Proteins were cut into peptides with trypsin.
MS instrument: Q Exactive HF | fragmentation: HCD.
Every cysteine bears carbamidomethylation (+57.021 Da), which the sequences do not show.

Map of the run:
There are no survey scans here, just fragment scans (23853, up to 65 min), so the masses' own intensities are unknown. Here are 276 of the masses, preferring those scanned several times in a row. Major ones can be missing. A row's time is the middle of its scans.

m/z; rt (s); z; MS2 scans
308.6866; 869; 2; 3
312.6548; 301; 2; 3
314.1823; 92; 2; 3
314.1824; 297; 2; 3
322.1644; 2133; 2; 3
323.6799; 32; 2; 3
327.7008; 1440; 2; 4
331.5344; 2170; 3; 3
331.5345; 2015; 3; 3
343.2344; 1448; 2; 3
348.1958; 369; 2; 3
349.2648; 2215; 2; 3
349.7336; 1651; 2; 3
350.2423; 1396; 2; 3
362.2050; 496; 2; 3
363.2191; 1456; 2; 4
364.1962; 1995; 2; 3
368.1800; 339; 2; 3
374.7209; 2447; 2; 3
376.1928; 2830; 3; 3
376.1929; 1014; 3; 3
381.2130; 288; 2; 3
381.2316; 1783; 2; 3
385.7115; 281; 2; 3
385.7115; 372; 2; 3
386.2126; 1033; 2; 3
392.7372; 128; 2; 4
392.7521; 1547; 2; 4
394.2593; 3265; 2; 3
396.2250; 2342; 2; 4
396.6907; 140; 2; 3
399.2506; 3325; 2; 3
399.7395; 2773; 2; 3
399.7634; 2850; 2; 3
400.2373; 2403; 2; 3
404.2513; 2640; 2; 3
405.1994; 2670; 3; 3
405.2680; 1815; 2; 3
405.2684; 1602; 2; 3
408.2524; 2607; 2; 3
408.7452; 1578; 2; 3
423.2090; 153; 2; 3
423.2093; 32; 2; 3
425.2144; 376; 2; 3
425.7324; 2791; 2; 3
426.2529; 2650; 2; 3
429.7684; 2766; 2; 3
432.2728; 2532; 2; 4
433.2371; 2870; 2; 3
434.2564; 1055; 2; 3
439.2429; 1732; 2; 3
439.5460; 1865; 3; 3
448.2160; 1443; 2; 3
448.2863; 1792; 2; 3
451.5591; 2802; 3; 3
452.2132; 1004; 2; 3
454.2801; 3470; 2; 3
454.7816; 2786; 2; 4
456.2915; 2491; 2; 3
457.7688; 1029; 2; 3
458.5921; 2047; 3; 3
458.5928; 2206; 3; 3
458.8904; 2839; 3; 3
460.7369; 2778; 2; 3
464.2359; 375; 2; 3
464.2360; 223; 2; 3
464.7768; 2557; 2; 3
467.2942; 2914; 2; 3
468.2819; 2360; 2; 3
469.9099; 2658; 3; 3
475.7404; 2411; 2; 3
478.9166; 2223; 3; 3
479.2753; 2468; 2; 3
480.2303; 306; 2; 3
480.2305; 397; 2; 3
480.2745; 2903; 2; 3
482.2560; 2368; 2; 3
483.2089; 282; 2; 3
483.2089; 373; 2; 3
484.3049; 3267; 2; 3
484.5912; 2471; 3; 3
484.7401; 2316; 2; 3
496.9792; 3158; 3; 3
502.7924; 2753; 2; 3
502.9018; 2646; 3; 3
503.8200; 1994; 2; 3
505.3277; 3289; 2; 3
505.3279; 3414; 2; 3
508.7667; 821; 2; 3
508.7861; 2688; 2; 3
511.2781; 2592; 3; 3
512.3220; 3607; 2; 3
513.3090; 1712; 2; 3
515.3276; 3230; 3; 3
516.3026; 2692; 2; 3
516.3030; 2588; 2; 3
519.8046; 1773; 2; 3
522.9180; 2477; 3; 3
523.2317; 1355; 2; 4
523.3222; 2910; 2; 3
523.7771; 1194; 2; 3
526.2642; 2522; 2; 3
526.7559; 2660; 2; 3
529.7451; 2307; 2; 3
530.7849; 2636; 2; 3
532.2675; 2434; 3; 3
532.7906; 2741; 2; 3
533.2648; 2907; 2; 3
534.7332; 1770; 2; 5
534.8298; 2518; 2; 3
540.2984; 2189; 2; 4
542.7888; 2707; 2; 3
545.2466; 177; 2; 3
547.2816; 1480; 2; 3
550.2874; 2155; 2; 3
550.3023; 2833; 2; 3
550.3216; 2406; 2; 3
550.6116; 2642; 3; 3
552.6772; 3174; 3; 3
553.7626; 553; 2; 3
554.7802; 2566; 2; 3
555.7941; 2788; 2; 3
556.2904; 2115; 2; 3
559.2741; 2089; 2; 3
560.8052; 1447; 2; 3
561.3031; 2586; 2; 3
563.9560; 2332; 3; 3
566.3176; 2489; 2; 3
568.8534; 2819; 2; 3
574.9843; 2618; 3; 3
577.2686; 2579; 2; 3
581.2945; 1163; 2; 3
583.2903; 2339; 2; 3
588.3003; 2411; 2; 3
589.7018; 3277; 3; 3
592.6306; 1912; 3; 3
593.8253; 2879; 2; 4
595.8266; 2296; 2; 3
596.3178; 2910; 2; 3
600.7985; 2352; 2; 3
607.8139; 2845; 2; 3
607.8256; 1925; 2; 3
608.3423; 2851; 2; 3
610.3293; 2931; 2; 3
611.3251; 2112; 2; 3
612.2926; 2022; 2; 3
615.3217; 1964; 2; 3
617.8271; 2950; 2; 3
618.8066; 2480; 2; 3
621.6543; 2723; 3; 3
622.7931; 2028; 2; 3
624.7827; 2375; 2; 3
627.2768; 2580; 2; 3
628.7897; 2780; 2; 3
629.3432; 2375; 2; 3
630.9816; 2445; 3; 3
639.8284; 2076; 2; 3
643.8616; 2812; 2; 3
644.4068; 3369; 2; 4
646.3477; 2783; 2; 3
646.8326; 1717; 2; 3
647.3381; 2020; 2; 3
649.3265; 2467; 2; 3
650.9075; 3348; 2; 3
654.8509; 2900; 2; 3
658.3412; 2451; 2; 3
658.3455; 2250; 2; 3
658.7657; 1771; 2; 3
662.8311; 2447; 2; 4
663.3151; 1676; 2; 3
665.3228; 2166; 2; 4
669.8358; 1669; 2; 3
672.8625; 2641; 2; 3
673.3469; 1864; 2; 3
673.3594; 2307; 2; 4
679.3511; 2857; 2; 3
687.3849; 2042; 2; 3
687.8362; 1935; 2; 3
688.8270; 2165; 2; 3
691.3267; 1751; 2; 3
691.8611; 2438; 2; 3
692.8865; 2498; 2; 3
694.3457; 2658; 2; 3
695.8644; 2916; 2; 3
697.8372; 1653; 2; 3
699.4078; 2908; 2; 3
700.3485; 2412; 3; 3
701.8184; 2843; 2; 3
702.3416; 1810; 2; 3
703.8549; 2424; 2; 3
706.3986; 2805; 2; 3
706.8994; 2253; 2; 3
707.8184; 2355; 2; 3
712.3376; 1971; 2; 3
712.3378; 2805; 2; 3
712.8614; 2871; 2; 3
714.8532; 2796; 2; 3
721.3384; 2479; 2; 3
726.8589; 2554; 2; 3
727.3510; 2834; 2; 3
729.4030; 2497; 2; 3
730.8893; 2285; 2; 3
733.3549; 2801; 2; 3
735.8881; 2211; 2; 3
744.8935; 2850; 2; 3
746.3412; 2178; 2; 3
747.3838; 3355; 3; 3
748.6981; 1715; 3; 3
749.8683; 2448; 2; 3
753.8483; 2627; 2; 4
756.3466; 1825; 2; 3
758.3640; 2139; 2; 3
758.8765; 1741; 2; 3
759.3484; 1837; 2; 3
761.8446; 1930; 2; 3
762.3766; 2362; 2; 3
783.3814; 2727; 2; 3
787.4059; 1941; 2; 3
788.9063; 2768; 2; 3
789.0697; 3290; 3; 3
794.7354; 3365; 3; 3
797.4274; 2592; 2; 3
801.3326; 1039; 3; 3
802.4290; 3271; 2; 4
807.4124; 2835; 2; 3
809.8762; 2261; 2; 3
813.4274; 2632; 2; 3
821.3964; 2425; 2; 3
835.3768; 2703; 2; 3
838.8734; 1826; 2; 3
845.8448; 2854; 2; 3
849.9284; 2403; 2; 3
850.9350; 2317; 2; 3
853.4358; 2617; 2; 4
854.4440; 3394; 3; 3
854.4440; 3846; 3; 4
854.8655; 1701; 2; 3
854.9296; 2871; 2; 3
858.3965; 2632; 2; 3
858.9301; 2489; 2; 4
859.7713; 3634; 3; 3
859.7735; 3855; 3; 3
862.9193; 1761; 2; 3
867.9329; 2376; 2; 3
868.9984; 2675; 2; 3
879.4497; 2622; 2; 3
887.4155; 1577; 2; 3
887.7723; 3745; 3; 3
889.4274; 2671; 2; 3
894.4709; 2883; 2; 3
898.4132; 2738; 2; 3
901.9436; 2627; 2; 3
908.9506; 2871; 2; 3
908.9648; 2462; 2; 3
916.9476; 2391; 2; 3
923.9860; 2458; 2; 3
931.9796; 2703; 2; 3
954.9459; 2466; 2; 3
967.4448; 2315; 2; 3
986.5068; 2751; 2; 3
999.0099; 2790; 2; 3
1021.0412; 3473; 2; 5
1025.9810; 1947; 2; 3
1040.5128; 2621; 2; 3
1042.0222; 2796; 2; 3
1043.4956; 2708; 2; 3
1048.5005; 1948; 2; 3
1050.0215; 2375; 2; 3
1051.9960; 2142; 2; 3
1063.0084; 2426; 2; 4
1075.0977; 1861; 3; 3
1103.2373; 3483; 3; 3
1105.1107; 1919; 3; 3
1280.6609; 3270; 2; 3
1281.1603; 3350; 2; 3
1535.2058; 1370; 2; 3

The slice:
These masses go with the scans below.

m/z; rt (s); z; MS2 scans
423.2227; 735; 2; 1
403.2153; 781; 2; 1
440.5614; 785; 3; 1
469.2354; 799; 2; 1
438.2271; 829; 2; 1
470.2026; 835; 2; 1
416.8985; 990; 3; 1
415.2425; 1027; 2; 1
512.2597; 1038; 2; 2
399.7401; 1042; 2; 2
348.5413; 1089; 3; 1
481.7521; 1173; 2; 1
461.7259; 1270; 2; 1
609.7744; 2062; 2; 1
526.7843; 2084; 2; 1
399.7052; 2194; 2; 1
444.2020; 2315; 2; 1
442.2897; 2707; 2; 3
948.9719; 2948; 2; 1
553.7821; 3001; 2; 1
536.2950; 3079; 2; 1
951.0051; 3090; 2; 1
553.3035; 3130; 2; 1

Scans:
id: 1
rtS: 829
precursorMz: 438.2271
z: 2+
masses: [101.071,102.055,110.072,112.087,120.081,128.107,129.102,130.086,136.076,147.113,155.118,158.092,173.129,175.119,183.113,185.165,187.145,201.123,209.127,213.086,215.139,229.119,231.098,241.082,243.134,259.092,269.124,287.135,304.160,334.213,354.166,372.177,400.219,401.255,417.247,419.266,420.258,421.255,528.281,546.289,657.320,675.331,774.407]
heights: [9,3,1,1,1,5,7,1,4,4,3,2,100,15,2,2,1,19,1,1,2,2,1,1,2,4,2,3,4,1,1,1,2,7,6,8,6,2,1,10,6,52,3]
Explained peaks: [(102.055, "imm. E"), (112.087, "imm. R-NH3"), (158.092, "y1-NH3"), (173.129, "a2"), (175.119, "y1"), (183.113, "b2-H2O"), (201.123, "b2"), (215.139, "int EI-CO"), (229.119, "int VE"), (231.098, "int EE-CO"), (241.082, "int EE-H2O"), (243.134, "int EI"), (259.092, "int EE"), (287.135, "y2-NH3"), (304.160, "y2"), (354.166, "int EEI-H2O"), (372.177, "int EEI"), (400.219, "y3-NH3"), (417.247, "y3"), (528.281, "y4-H2O"), (546.289, "y4"), (657.320, "y5-H2O"), (675.331, "y5"), (774.407, "y6")]
Shortlist:
1. TVEEIER - tentative
2. TVEELER - tentative

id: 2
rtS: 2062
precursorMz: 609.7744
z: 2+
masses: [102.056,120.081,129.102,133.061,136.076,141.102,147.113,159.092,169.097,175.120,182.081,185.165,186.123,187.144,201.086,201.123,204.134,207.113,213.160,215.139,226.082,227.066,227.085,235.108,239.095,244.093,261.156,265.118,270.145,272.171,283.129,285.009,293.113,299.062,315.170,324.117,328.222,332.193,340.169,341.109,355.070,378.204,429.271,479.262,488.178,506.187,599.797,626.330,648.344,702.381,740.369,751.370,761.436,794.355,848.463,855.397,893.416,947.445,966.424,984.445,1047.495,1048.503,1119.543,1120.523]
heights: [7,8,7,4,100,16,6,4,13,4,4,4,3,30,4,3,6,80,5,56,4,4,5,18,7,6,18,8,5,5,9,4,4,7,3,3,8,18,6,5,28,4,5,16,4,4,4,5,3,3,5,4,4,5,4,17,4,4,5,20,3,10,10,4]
Explained peaks: [(102.056, "imm. E"), (120.081, "imm. F"), (129.102, "y1-H2O"), (136.076, "imm. Y"), (147.113, "y1"), (186.123, "y2-H2O"), (204.134, "y2"), (207.113, "a2"), (235.108, "b2"), (261.156, "y3"), (265.118, "int YE-CO"), (293.113, "int YE"), (315.170, "y4-NH3"), (332.193, "y4"), (479.262, "y5"), (506.187, "int EDNF"), (626.330, "y6"), (740.369, "y7"), (855.397, "y8"), (966.424, "y9-H2O"), (984.445, "y9")]
Shortlist:
1. AYEDNFFAGGK - firm

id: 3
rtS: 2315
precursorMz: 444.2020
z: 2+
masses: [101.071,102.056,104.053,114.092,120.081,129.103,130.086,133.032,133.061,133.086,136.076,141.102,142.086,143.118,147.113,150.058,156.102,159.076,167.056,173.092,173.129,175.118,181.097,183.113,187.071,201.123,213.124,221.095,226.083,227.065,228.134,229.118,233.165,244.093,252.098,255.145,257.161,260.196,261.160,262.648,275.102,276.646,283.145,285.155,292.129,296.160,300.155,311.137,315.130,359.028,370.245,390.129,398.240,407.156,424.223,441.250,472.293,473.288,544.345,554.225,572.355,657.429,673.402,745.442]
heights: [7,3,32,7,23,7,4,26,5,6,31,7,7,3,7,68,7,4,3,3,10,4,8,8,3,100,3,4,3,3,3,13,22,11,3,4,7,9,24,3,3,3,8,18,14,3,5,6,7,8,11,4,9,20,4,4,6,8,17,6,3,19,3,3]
Explained peaks: [(101.071, "imm. Q"), (104.053, "imm. M"), (120.081, "imm. F"), (136.076, "imm. Y"), (150.058, "y1"), (221.095, "y2"), (233.165, "a2"), (261.160, "b2"), (315.130, "int QDA"), (407.156, "int YQD"), (424.223, "b3"), (554.225, "int FYQD")]
Shortlist:
1. IFYQDAM - fair

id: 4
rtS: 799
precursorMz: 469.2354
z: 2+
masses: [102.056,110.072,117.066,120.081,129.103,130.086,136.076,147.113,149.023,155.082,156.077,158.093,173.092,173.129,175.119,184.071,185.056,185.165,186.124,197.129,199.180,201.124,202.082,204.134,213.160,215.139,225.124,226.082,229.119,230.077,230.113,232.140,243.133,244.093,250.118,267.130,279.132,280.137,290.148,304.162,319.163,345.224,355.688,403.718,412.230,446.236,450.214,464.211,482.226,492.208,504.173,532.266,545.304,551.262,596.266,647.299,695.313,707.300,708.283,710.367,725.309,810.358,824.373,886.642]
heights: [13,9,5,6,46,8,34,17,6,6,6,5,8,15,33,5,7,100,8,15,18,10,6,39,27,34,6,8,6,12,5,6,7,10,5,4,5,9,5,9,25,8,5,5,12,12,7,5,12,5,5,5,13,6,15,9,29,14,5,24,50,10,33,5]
Explained peaks: [(102.056, "imm. E"), (129.103, "y1-H2O"), (130.086, "y1-NH3"), (136.076, "imm. Y"), (147.113, "y1"), (185.165, "a2"), (186.124, "y2-H2O"), (201.124, "int VE-CO"), (204.134, "y2"), (213.160, "b2"), (226.082, "int EN-H2O"), (229.119, "int VE"), (244.093, "int EN"), (319.163, "y3"), (464.211, "y4-H2O"), (482.226, "y4"), (596.266, "y5"), (707.300, "y6-H2O"), (708.283, "y6-NH3"), (725.309, "y6"), (824.373, "y7")]
Shortlist:
1. IVENYDGK - firm

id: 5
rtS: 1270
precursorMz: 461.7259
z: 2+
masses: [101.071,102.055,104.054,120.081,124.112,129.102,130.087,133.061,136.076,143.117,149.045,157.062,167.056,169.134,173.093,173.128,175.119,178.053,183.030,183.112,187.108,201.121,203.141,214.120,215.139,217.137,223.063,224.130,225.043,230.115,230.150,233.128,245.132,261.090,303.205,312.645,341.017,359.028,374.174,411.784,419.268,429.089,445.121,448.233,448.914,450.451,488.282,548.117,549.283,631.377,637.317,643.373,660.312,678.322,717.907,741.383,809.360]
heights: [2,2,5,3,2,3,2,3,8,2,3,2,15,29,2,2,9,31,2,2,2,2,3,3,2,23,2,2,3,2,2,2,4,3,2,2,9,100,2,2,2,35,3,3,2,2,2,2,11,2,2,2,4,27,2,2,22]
Explained peaks: [(102.055, "imm. E"), (104.054, "imm. M"), (175.119, "y1"), (217.137, "a2"), (245.132, "b2"), (374.174, "b3"), (448.233, "y3"), (549.283, "y4"), (660.312, "y5-H2O"), (678.322, "y5"), (809.360, "y6")]
Shortlist:
1. IMETCLR - firm

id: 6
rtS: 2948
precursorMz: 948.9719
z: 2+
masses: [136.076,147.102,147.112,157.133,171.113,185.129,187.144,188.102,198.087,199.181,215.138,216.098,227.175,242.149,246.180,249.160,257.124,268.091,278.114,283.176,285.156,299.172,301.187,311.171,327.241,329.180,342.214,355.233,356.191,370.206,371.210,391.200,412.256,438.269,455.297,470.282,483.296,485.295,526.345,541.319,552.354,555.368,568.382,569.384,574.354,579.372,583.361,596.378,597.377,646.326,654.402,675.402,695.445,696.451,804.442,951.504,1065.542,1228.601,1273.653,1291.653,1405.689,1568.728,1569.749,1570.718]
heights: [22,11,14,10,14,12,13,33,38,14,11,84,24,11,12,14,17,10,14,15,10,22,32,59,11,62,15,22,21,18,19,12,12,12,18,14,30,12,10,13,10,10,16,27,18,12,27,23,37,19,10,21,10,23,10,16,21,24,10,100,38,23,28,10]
Explained peaks: [(136.076, "imm. Y"), (147.112, "y1"), (171.113, "int GI"), (187.144, "int TL-CO"), (188.102, "a2"), (198.087, "b2-H2O"), (215.138, "int TL"), (216.098, "b2"), (246.180, "y2"), (278.114, "int YN"), (301.187, "a3"), (311.171, "b3-H2O"), (329.180, "b3"), (574.354, "y6"), (646.326, "y12^2"), (675.402, "y7"), (804.442, "y8"), (951.504, "y9"), (1065.542, "y10"), (1273.653, "y12-H2O"), (1291.653, "y12"), (1405.689, "y13")]
Shortlist:
1. NTLYNPENFETGTGIVK - firm

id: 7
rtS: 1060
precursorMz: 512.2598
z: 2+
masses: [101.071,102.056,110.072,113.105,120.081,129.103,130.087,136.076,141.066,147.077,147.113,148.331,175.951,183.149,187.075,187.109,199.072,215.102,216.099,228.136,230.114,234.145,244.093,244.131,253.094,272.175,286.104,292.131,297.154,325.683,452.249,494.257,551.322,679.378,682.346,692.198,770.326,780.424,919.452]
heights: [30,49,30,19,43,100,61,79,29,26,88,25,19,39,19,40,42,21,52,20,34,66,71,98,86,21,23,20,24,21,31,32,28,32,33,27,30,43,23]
Explained peaks: [(101.071, "imm. Q"), (102.056, "imm. E"), (120.081, "imm. F"), (129.103, "y1-H2O"), (130.087, "y1-NH3"), (147.113, "y1"), (216.099, "a2"), (234.145, "y2"), (244.093, "b2"), (452.249, "y4"), (551.322, "y5"), (679.378, "y6"), (780.424, "y7")]
Shortlist:
1. NETQVFASK - firm

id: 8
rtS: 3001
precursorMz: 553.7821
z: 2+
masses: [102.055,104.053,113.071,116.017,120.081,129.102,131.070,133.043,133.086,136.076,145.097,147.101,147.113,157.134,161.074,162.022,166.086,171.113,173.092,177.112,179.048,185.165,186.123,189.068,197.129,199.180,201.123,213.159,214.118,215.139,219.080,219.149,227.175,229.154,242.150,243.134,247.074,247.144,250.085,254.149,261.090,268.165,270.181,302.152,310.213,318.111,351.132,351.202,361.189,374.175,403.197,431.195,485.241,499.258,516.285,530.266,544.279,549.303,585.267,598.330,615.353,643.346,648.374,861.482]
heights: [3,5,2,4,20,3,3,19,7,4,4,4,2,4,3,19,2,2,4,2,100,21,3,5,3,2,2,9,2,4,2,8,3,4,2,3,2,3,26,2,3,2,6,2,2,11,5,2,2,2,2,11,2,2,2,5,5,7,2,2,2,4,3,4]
Explained peaks: [(102.055, "imm. E"), (104.053, "imm. M"), (133.043, "imm. C(cam)"), (145.097, "int TA-CO"), (161.074, "int GM-CO"), (171.113, "int IG"), (173.092, "int TA"), (179.048, "y1"), (185.165, "a2"), (189.068, "int GM"), (197.129, "int IT-H2O"), (199.180, "int LI-CO"), (213.159, "b2"), (215.139, "int IT"), (227.175, "int LI"), (243.134, "int EL"), (250.085, "y2"), (261.090, "int ME"), (270.181, "b3"), (302.152, "int IGM"), (318.111, "int GME"), (351.132, "y3"), (374.175, "int MEL"), (431.195, "int IGME"), (530.266, "b5"), (615.353, "a6"), (643.346, "b6")]
Shortlist:
1. VIGMELITAC - firm

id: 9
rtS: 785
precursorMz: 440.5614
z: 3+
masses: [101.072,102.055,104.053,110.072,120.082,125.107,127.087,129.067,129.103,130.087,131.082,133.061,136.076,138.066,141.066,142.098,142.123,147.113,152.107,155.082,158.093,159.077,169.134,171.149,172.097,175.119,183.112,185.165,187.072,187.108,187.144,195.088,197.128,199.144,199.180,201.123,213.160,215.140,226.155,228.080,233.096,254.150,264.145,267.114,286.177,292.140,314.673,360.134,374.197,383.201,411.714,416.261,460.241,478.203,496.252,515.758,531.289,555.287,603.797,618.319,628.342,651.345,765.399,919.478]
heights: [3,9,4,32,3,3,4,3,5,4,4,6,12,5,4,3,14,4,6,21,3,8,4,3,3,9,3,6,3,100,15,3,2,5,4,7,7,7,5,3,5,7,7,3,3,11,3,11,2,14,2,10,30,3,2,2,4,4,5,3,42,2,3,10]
Explained peaks: [(102.055, "imm. E"), (110.072, "imm. H"), (158.093, "y1-NH3"), (175.119, "y1"), (187.144, "a2"), (197.128, "b2-H2O"), (215.140, "b2"), (254.150, "b3-H2O"), (292.140, "int PGH"), (314.673, "y6^2"), (374.197, "y7-H2O^2"), (383.201, "y7^2"), (411.714, "y8^2"), (416.261, "y4"), (460.241, "y9^2"), (515.758, "y10-H2O^2"), (531.289, "y5"), (603.797, "y12^2"), (628.342, "y6"), (765.399, "y7"), (919.478, "y9")]
Shortlist:
1. LTGEPGHPDAVAR - firm

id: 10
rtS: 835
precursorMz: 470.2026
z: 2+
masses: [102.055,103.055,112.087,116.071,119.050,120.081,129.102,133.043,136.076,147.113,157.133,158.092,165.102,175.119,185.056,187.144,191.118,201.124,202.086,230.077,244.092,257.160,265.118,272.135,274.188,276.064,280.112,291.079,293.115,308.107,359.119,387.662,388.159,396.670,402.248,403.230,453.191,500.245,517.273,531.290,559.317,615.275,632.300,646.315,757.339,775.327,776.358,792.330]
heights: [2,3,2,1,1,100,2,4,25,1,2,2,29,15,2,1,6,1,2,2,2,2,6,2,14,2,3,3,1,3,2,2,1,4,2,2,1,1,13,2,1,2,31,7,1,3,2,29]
Explained peaks: [(102.055, "imm. E"), (112.087, "imm. R-NH3"), (120.081, "imm. F"), (133.043, "imm. C(cam)"), (158.092, "y1-NH3"), (175.119, "y1"), (230.077, "int DN"), (244.092, "int NE"), (257.160, "y2-NH3"), (274.188, "y2"), (276.064, "int CD"), (280.112, "a2"), (308.107, "b2"), (359.119, "int DNE"), (387.662, "y6-H2O^2"), (388.159, "y6-NH3^2"), (396.670, "y6^2"), (403.230, "y3"), (500.245, "y4-NH3"), (517.273, "y4"), (615.275, "y5-NH3"), (632.300, "y5"), (792.330, "y6")]
Shortlist:
1. FCDNEVR - firm

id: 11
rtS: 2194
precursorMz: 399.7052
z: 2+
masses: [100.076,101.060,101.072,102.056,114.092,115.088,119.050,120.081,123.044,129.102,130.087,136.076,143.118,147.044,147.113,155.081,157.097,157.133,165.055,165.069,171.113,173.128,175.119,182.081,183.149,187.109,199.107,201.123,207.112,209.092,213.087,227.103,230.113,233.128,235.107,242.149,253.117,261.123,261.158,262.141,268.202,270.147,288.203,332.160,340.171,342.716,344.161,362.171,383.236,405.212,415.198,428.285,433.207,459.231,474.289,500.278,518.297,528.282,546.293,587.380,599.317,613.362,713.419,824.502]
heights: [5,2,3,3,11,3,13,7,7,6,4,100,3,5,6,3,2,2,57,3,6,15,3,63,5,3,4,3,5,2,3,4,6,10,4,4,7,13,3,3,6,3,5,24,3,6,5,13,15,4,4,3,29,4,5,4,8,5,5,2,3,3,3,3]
Explained peaks: [(136.076, "imm. Y"), (171.113, "a2"), (182.081, "y1"), (199.107, "b2"), (233.128, "int PY-CO"), (235.107, "y2-H2O"), (253.117, "y2"), (261.123, "int PY"), (332.160, "int PYA"), (344.161, "b3-H2O"), (362.171, "b3"), (405.212, "a4"), (415.198, "b4-H2O"), (433.207, "b4"), (518.297, "a5"), (528.282, "b5-H2O"), (546.293, "b5"), (599.317, "b6-H2O")]
Shortlist:
1. TPYAIAY - firm

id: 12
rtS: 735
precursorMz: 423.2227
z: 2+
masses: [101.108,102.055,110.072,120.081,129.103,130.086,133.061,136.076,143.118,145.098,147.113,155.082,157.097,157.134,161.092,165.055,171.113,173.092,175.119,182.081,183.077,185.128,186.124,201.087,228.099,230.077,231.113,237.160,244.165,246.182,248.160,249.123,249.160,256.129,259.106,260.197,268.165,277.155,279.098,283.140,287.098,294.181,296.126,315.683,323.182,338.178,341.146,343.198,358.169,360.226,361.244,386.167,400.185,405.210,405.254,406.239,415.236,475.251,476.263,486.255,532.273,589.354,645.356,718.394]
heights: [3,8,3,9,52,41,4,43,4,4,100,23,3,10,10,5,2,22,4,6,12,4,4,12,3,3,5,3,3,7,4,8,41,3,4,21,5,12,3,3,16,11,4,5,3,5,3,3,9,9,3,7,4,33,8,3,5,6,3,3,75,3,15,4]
Explained peaks: [(101.108, "imm. K"), (102.055, "a1"), (129.103, "y1-H2O"), (130.086, "y1-NH3"), (143.118, "int IG-CO"), (147.113, "y1"), (157.134, "int AI-CO"), (171.113, "int IG"), (173.092, "a2"), (183.077, "b2-H2O"), (185.128, "int AI"), (201.087, "b2"), (230.077, "int DN"), (246.182, "y2"), (287.098, "int GDN"), (323.182, "y6^2"), (343.198, "y3-NH3"), (360.226, "y3"), (386.167, "int GDNV"), (400.185, "int IGDN"), (475.251, "y4"), (532.273, "y5"), (645.356, "y6")]
Shortlist:
1. EAIGDNVK - firm

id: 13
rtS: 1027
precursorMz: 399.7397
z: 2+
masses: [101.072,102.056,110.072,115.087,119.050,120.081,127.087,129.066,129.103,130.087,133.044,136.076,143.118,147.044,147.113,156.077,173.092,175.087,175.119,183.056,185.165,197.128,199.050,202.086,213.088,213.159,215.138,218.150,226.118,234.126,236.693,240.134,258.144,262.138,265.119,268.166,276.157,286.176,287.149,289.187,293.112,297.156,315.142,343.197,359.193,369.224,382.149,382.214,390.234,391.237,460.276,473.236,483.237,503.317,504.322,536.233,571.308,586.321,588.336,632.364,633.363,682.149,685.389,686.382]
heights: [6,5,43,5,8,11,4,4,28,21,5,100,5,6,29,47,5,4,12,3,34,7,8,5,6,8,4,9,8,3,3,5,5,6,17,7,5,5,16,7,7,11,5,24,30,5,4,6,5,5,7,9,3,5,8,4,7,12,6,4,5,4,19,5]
Explained peaks: [(129.103, "y1-H2O"), (130.087, "y1-NH3"), (147.113, "y1"), (185.165, "a2"), (213.159, "b2"), (262.138, "y2"), (343.197, "y6^2"), (359.193, "y3"), (473.236, "y4"), (586.321, "y5"), (685.389, "y6")]
Shortlist:
1. IVINPDK - good

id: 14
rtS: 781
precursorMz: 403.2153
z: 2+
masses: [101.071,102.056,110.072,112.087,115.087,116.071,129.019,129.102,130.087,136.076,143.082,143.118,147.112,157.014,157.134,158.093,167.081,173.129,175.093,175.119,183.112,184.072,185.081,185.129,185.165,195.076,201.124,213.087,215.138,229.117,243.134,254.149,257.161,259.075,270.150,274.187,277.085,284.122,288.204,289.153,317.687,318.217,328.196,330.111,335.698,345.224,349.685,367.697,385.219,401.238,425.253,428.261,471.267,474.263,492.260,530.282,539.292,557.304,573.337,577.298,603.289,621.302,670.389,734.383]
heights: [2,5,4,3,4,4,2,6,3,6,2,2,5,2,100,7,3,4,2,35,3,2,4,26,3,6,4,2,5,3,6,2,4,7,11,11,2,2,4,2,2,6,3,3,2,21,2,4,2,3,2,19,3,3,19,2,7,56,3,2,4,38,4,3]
Explained peaks: [(102.056, "imm. E"), (112.087, "imm. R-NH3"), (157.134, "a2"), (158.093, "y1-NH3"), (175.119, "y1"), (185.129, "b2"), (215.138, "int LE-CO"), (243.134, "int LE"), (257.161, "y2-NH3"), (259.075, "int EM(+15.99)-H2O"), (274.187, "y2"), (277.085, "int EM(+15.99)"), (328.196, "y3-NH3"), (335.698, "y6-CH4SO^2"), (345.224, "y3"), (367.697, "y6^2"), (428.261, "y4-CH4SO"), (492.260, "y4"), (557.304, "y5-CH4SO"), (603.289, "y5-H2O"), (621.302, "y5"), (670.389, "y6-CH4SO"), (734.383, "y6")]
Shortlist:
1. ALEM(+15.99)AVR - firm

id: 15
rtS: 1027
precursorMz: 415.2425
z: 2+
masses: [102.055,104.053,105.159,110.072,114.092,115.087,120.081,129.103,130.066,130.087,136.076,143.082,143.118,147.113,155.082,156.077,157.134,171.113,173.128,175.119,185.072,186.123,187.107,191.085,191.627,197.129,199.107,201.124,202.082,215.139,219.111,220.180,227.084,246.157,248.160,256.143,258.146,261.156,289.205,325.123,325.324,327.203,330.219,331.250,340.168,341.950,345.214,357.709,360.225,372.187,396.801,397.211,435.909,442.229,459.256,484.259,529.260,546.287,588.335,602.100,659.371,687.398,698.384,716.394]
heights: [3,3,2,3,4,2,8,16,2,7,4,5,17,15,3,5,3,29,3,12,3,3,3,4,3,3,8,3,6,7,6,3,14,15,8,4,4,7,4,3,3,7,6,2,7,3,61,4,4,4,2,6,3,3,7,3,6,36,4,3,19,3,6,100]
Explained peaks: [(129.103, "y1-H2O"), (130.087, "y1-NH3"), (143.118, "a2"), (147.113, "y1"), (171.113, "b2"), (173.128, "int IS-CO"), (199.107, "int PT"), (201.124, "int IS"), (202.082, "int SN"), (248.160, "y2"), (258.146, "int GIS"), (327.203, "y3-H2O"), (345.214, "y3"), (372.187, "int GISN"), (442.229, "y4-NH3"), (459.256, "y4"), (529.260, "y5-NH3"), (546.287, "y5"), (659.371, "y6"), (698.384, "y7-H2O"), (716.394, "y7")]
Shortlist:
1. IGISNPTK - firm

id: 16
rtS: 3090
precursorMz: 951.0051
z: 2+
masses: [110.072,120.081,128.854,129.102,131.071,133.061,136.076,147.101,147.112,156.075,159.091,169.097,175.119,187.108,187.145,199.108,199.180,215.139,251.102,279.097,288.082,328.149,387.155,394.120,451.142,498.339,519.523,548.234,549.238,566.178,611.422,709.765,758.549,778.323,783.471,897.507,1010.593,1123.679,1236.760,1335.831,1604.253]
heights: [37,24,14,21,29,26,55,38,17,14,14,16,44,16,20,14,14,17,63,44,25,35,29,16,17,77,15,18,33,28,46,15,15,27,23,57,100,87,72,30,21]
Explained peaks: [(136.076, "imm. Y"), (175.119, "y1"), (251.102, "a2"), (279.097, "b2"), (288.082, "int DGD"), (394.120, "b3"), (451.142, "b4"), (498.339, "y4"), (566.178, "b5"), (611.422, "y5"), (778.323, "b7"), (783.471, "y7"), (897.507, "y8"), (1010.593, "y9"), (1123.679, "y10"), (1236.760, "y11"), (1335.831, "y12")]
Shortlist:
1. DYDGDVLIINGDIPLIR - firm

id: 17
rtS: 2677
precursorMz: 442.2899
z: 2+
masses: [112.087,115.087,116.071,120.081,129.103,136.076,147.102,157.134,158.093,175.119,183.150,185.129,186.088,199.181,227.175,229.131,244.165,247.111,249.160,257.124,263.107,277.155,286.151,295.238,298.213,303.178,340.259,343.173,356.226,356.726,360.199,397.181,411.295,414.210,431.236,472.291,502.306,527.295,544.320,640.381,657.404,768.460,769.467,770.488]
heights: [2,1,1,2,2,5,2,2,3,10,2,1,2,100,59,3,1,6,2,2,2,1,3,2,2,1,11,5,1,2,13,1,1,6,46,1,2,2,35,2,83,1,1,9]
Explained peaks: [(112.087, "imm. R-NH3"), (157.134, "int IA-CO"), (158.093, "y1-NH3"), (175.119, "y1"), (185.129, "int IA"), (186.088, "int AGG"), (199.181, "a2"), (227.175, "b2"), (229.131, "y2-NH3"), (257.124, "int AGGA"), (286.151, "y3-NH3"), (298.213, "int LIA"), (303.178, "y3"), (340.259, "b3"), (343.173, "y4-NH3"), (360.199, "y4"), (411.295, "int ILIA"), (414.210, "y5-NH3"), (431.236, "y5"), (527.295, "y6-NH3"), (544.320, "y6"), (640.381, "y7-NH3"), (657.404, "y7"), (770.488, "y8")]
Shortlist:
1. IILIAGGAR - firm

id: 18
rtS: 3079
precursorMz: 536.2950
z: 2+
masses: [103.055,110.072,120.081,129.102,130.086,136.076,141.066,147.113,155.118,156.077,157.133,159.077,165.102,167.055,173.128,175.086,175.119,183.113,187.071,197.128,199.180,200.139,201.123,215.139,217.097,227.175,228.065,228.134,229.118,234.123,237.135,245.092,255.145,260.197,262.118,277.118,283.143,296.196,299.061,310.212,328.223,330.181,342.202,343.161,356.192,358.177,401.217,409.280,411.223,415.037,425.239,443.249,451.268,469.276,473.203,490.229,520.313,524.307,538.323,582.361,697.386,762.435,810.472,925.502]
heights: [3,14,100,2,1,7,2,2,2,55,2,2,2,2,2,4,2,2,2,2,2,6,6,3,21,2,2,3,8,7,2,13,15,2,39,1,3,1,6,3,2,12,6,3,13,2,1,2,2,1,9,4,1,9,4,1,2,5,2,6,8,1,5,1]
Explained peaks: [(110.072, "imm. H"), (120.081, "imm. F"), (156.077, "y1"), (173.128, "int TV-CO"), (183.113, "int TV-H2O"), (197.128, "int LT-H2O"), (199.180, "int IL-CO"), (200.139, "int NI-CO"), (201.123, "int TV"), (215.139, "int LT"), (227.175, "int IL"), (228.134, "int NI"), (229.118, "int ID"), (234.123, "a2"), (237.135, "y2-H2O"), (245.092, "b2-NH3"), (255.145, "y2"), (262.118, "b2"), (310.212, "int ILT-H2O"), (328.223, "int ILT"), (342.202, "int IDI"), (343.161, "int NID"), (356.192, "y3"), (358.177, "b3-NH3"), (443.249, "int DILT"), (451.268, "y4-H2O"), (469.276, "y4"), (473.203, "b4-NH3"), (490.229, "b4"), (582.361, "y5"), (697.386, "y6"), (810.472, "y7")]
Shortlist:
1. FNIDILTVH - firm

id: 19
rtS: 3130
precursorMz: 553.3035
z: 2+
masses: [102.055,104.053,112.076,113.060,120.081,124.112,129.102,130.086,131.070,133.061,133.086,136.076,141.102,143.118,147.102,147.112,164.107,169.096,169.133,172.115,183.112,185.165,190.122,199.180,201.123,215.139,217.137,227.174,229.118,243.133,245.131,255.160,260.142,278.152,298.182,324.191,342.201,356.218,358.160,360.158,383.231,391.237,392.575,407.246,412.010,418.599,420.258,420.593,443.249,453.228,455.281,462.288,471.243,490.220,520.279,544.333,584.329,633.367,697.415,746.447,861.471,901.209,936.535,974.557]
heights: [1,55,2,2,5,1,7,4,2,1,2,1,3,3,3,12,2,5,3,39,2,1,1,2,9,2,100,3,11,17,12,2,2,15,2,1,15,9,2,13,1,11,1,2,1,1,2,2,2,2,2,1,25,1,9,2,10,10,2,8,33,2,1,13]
Explained peaks: [(102.055, "imm. E"), (104.053, "imm. M"), (129.102, "y1-H2O"), (130.086, "y1-NH3"), (147.112, "y1"), (199.180, "int IL-CO"), (201.123, "int LD-CO"), (215.139, "int LE-CO"), (217.137, "a2"), (227.174, "int IL"), (229.118, "int LD"), (243.133, "int LE"), (245.131, "b2"), (260.142, "y2-H2O"), (278.152, "y2"), (342.201, "int LDI"), (356.218, "int ILE"), (360.158, "b3"), (391.237, "y3"), (471.243, "int DILE"), (520.279, "y4"), (633.367, "y5"), (746.447, "y6"), (861.471, "y7"), (974.557, "y8")]
Shortlist:
1. MLDILEIMK - firm

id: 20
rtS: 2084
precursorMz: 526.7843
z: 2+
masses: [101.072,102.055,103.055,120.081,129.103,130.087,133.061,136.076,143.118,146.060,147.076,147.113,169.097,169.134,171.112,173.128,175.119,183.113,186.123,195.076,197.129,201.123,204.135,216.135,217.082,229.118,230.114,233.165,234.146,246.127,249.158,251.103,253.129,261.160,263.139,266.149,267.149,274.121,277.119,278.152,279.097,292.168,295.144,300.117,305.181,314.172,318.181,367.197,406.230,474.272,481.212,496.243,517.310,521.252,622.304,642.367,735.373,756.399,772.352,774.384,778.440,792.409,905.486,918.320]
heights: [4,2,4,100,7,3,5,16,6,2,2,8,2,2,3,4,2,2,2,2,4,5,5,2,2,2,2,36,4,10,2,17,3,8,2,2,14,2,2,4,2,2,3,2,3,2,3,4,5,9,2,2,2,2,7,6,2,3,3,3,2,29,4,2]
Explained peaks: [(120.081, "imm. F"), (129.103, "y1-H2O"), (130.087, "y1-NH3"), (143.118, "int LG-CO"), (147.113, "y1"), (171.112, "int LG"), (216.135, "y2-H2O"), (217.082, "int TD"), (233.165, "a2"), (234.146, "y2"), (261.160, "b2"), (305.181, "y3"), (318.181, "b3"), (406.230, "y4"), (521.252, "y5"), (622.304, "y6"), (792.409, "y8"), (905.486, "y9")]
Shortlist:
1. FLGLTDTASK - firm

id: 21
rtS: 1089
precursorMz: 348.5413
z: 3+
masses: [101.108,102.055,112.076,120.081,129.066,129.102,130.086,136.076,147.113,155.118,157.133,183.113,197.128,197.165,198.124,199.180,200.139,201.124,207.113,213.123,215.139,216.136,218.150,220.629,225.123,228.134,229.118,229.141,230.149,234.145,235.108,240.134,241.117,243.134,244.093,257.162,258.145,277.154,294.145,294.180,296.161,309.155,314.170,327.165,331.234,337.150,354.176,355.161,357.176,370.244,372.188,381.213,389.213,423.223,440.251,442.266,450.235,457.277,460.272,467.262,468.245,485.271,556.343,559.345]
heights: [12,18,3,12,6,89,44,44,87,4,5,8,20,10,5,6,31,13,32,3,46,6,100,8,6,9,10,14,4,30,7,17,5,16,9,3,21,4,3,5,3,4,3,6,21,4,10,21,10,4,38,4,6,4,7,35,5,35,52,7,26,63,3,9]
Explained peaks: [(101.108, "a1"), (102.055, "imm. E"), (129.102, "y1-H2O"), (130.086, "y1-NH3"), (147.113, "y1"), (200.139, "y2-H2O"), (201.124, "y2-NH3"), (215.139, "int EI-CO"), (218.150, "y2"), (225.123, "int EI-H2O"), (228.134, "int NI"), (229.118, "int VE"), (230.149, "a2"), (240.134, "b2-H2O"), (241.117, "b2-NH3"), (243.134, "int EI"), (244.093, "int EN"), (258.145, "b2"), (296.161, "int EIA-H2O"), (314.170, "int EIA"), (331.234, "y3"), (354.176, "b3-H2O"), (355.161, "b3-NH3"), (357.176, "int ENI"), (372.188, "b3"), (440.251, "b8-H2O^2"), (442.266, "y4-H2O"), (457.277, "a4"), (460.272, "y4"), (467.262, "b4-H2O"), (468.245, "b4-NH3"), (485.271, "b4"), (559.345, "y5")]
Shortlist:
1. KENIVEIAK - firm

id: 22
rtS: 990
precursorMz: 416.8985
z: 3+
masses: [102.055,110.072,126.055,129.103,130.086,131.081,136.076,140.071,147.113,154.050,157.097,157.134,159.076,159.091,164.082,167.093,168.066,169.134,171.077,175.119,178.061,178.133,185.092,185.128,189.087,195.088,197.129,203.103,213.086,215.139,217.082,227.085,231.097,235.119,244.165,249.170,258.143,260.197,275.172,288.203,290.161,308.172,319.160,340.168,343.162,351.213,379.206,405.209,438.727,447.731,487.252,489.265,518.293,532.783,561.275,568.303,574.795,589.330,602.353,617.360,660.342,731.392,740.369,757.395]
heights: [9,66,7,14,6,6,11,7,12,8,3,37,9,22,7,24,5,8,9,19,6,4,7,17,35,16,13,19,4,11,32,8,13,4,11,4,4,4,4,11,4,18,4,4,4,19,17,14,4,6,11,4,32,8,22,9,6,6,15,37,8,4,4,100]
Explained peaks: [(110.072, "imm. H"), (157.134, "a2"), (175.119, "y1"), (185.128, "b2"), (308.172, "int LGH"), (379.206, "y12^3"), (438.727, "y9-H2O^2"), (447.731, "y9^2"), (532.783, "y11^2"), (561.275, "y6"), (568.303, "y12^2"), (660.342, "y7"), (740.369, "y8-NH3"), (757.395, "y8")]
Shortlist:
1. IALGHPVGASGNR - firm

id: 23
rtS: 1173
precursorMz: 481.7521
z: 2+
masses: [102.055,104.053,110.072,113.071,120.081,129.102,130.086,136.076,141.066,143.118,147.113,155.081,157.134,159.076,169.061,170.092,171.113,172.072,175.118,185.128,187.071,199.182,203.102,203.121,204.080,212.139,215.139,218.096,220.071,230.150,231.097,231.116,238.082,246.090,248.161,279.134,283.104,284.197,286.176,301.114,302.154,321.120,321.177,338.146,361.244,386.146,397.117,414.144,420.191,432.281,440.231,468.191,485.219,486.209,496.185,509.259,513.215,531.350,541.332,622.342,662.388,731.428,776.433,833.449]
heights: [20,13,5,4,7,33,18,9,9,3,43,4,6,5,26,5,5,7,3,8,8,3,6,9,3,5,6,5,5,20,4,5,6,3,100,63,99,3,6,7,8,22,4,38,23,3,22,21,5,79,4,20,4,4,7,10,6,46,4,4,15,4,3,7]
Explained peaks: [(102.055, "a1"), (104.053, "imm. M"), (129.102, "y1-H2O"), (130.086, "y1-NH3"), (143.118, "int VA-CO"), (147.113, "y1"), (157.134, "int AI-CO"), (159.076, "a2"), (169.061, "b2-H2O"), (171.113, "int VA"), (172.072, "int GN"), (185.128, "int AI"), (187.071, "b2"), (203.121, "int MV-CO"), (215.139, "int IT"), (218.096, "int NM-CO"), (230.150, "y2-H2O"), (231.116, "int MV"), (246.090, "int NM"), (248.161, "y2"), (283.104, "b3-H2O"), (284.197, "int VAI"), (286.176, "int AIT"), (301.114, "b3"), (302.154, "int MVA"), (361.244, "y3"), (414.144, "b4-H2O"), (432.281, "y4"), (513.215, "b5-H2O"), (531.350, "y5"), (662.388, "y6"), (776.433, "y7"), (833.449, "y8")]
Shortlist:
1. EGNMVAITK - firm

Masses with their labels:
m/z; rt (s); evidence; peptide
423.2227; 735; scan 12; EAIGDNVK
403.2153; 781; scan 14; ALEM(+15.99)AVR
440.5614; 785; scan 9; LTGEPGHPDAVAR
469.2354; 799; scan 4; IVENYDGK
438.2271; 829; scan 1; TVEEIER (I or L uncertain)
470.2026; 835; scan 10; FCDNEVR
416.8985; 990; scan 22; IALGHPVGASGNR
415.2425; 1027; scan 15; IGISNPTK
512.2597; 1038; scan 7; NETQVFASK
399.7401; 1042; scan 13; IVINPDK
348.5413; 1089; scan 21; KENIVEIAK
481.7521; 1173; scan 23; EGNMVAITK
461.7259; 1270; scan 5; IMETCLR
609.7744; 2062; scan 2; AYEDNFFAGGK
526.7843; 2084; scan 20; FLGLTDTASK
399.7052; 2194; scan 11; TPYAIAY
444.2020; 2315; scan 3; IFYQDAM (uncertain)
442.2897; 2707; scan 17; IILIAGGAR
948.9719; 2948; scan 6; NTLYNPENFETGTGIVK
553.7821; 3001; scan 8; VIGMELITAC
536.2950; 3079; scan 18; FNIDILTVH
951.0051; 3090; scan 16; DYDGDVLIINGDIPLIR
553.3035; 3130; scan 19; MLDILEIMK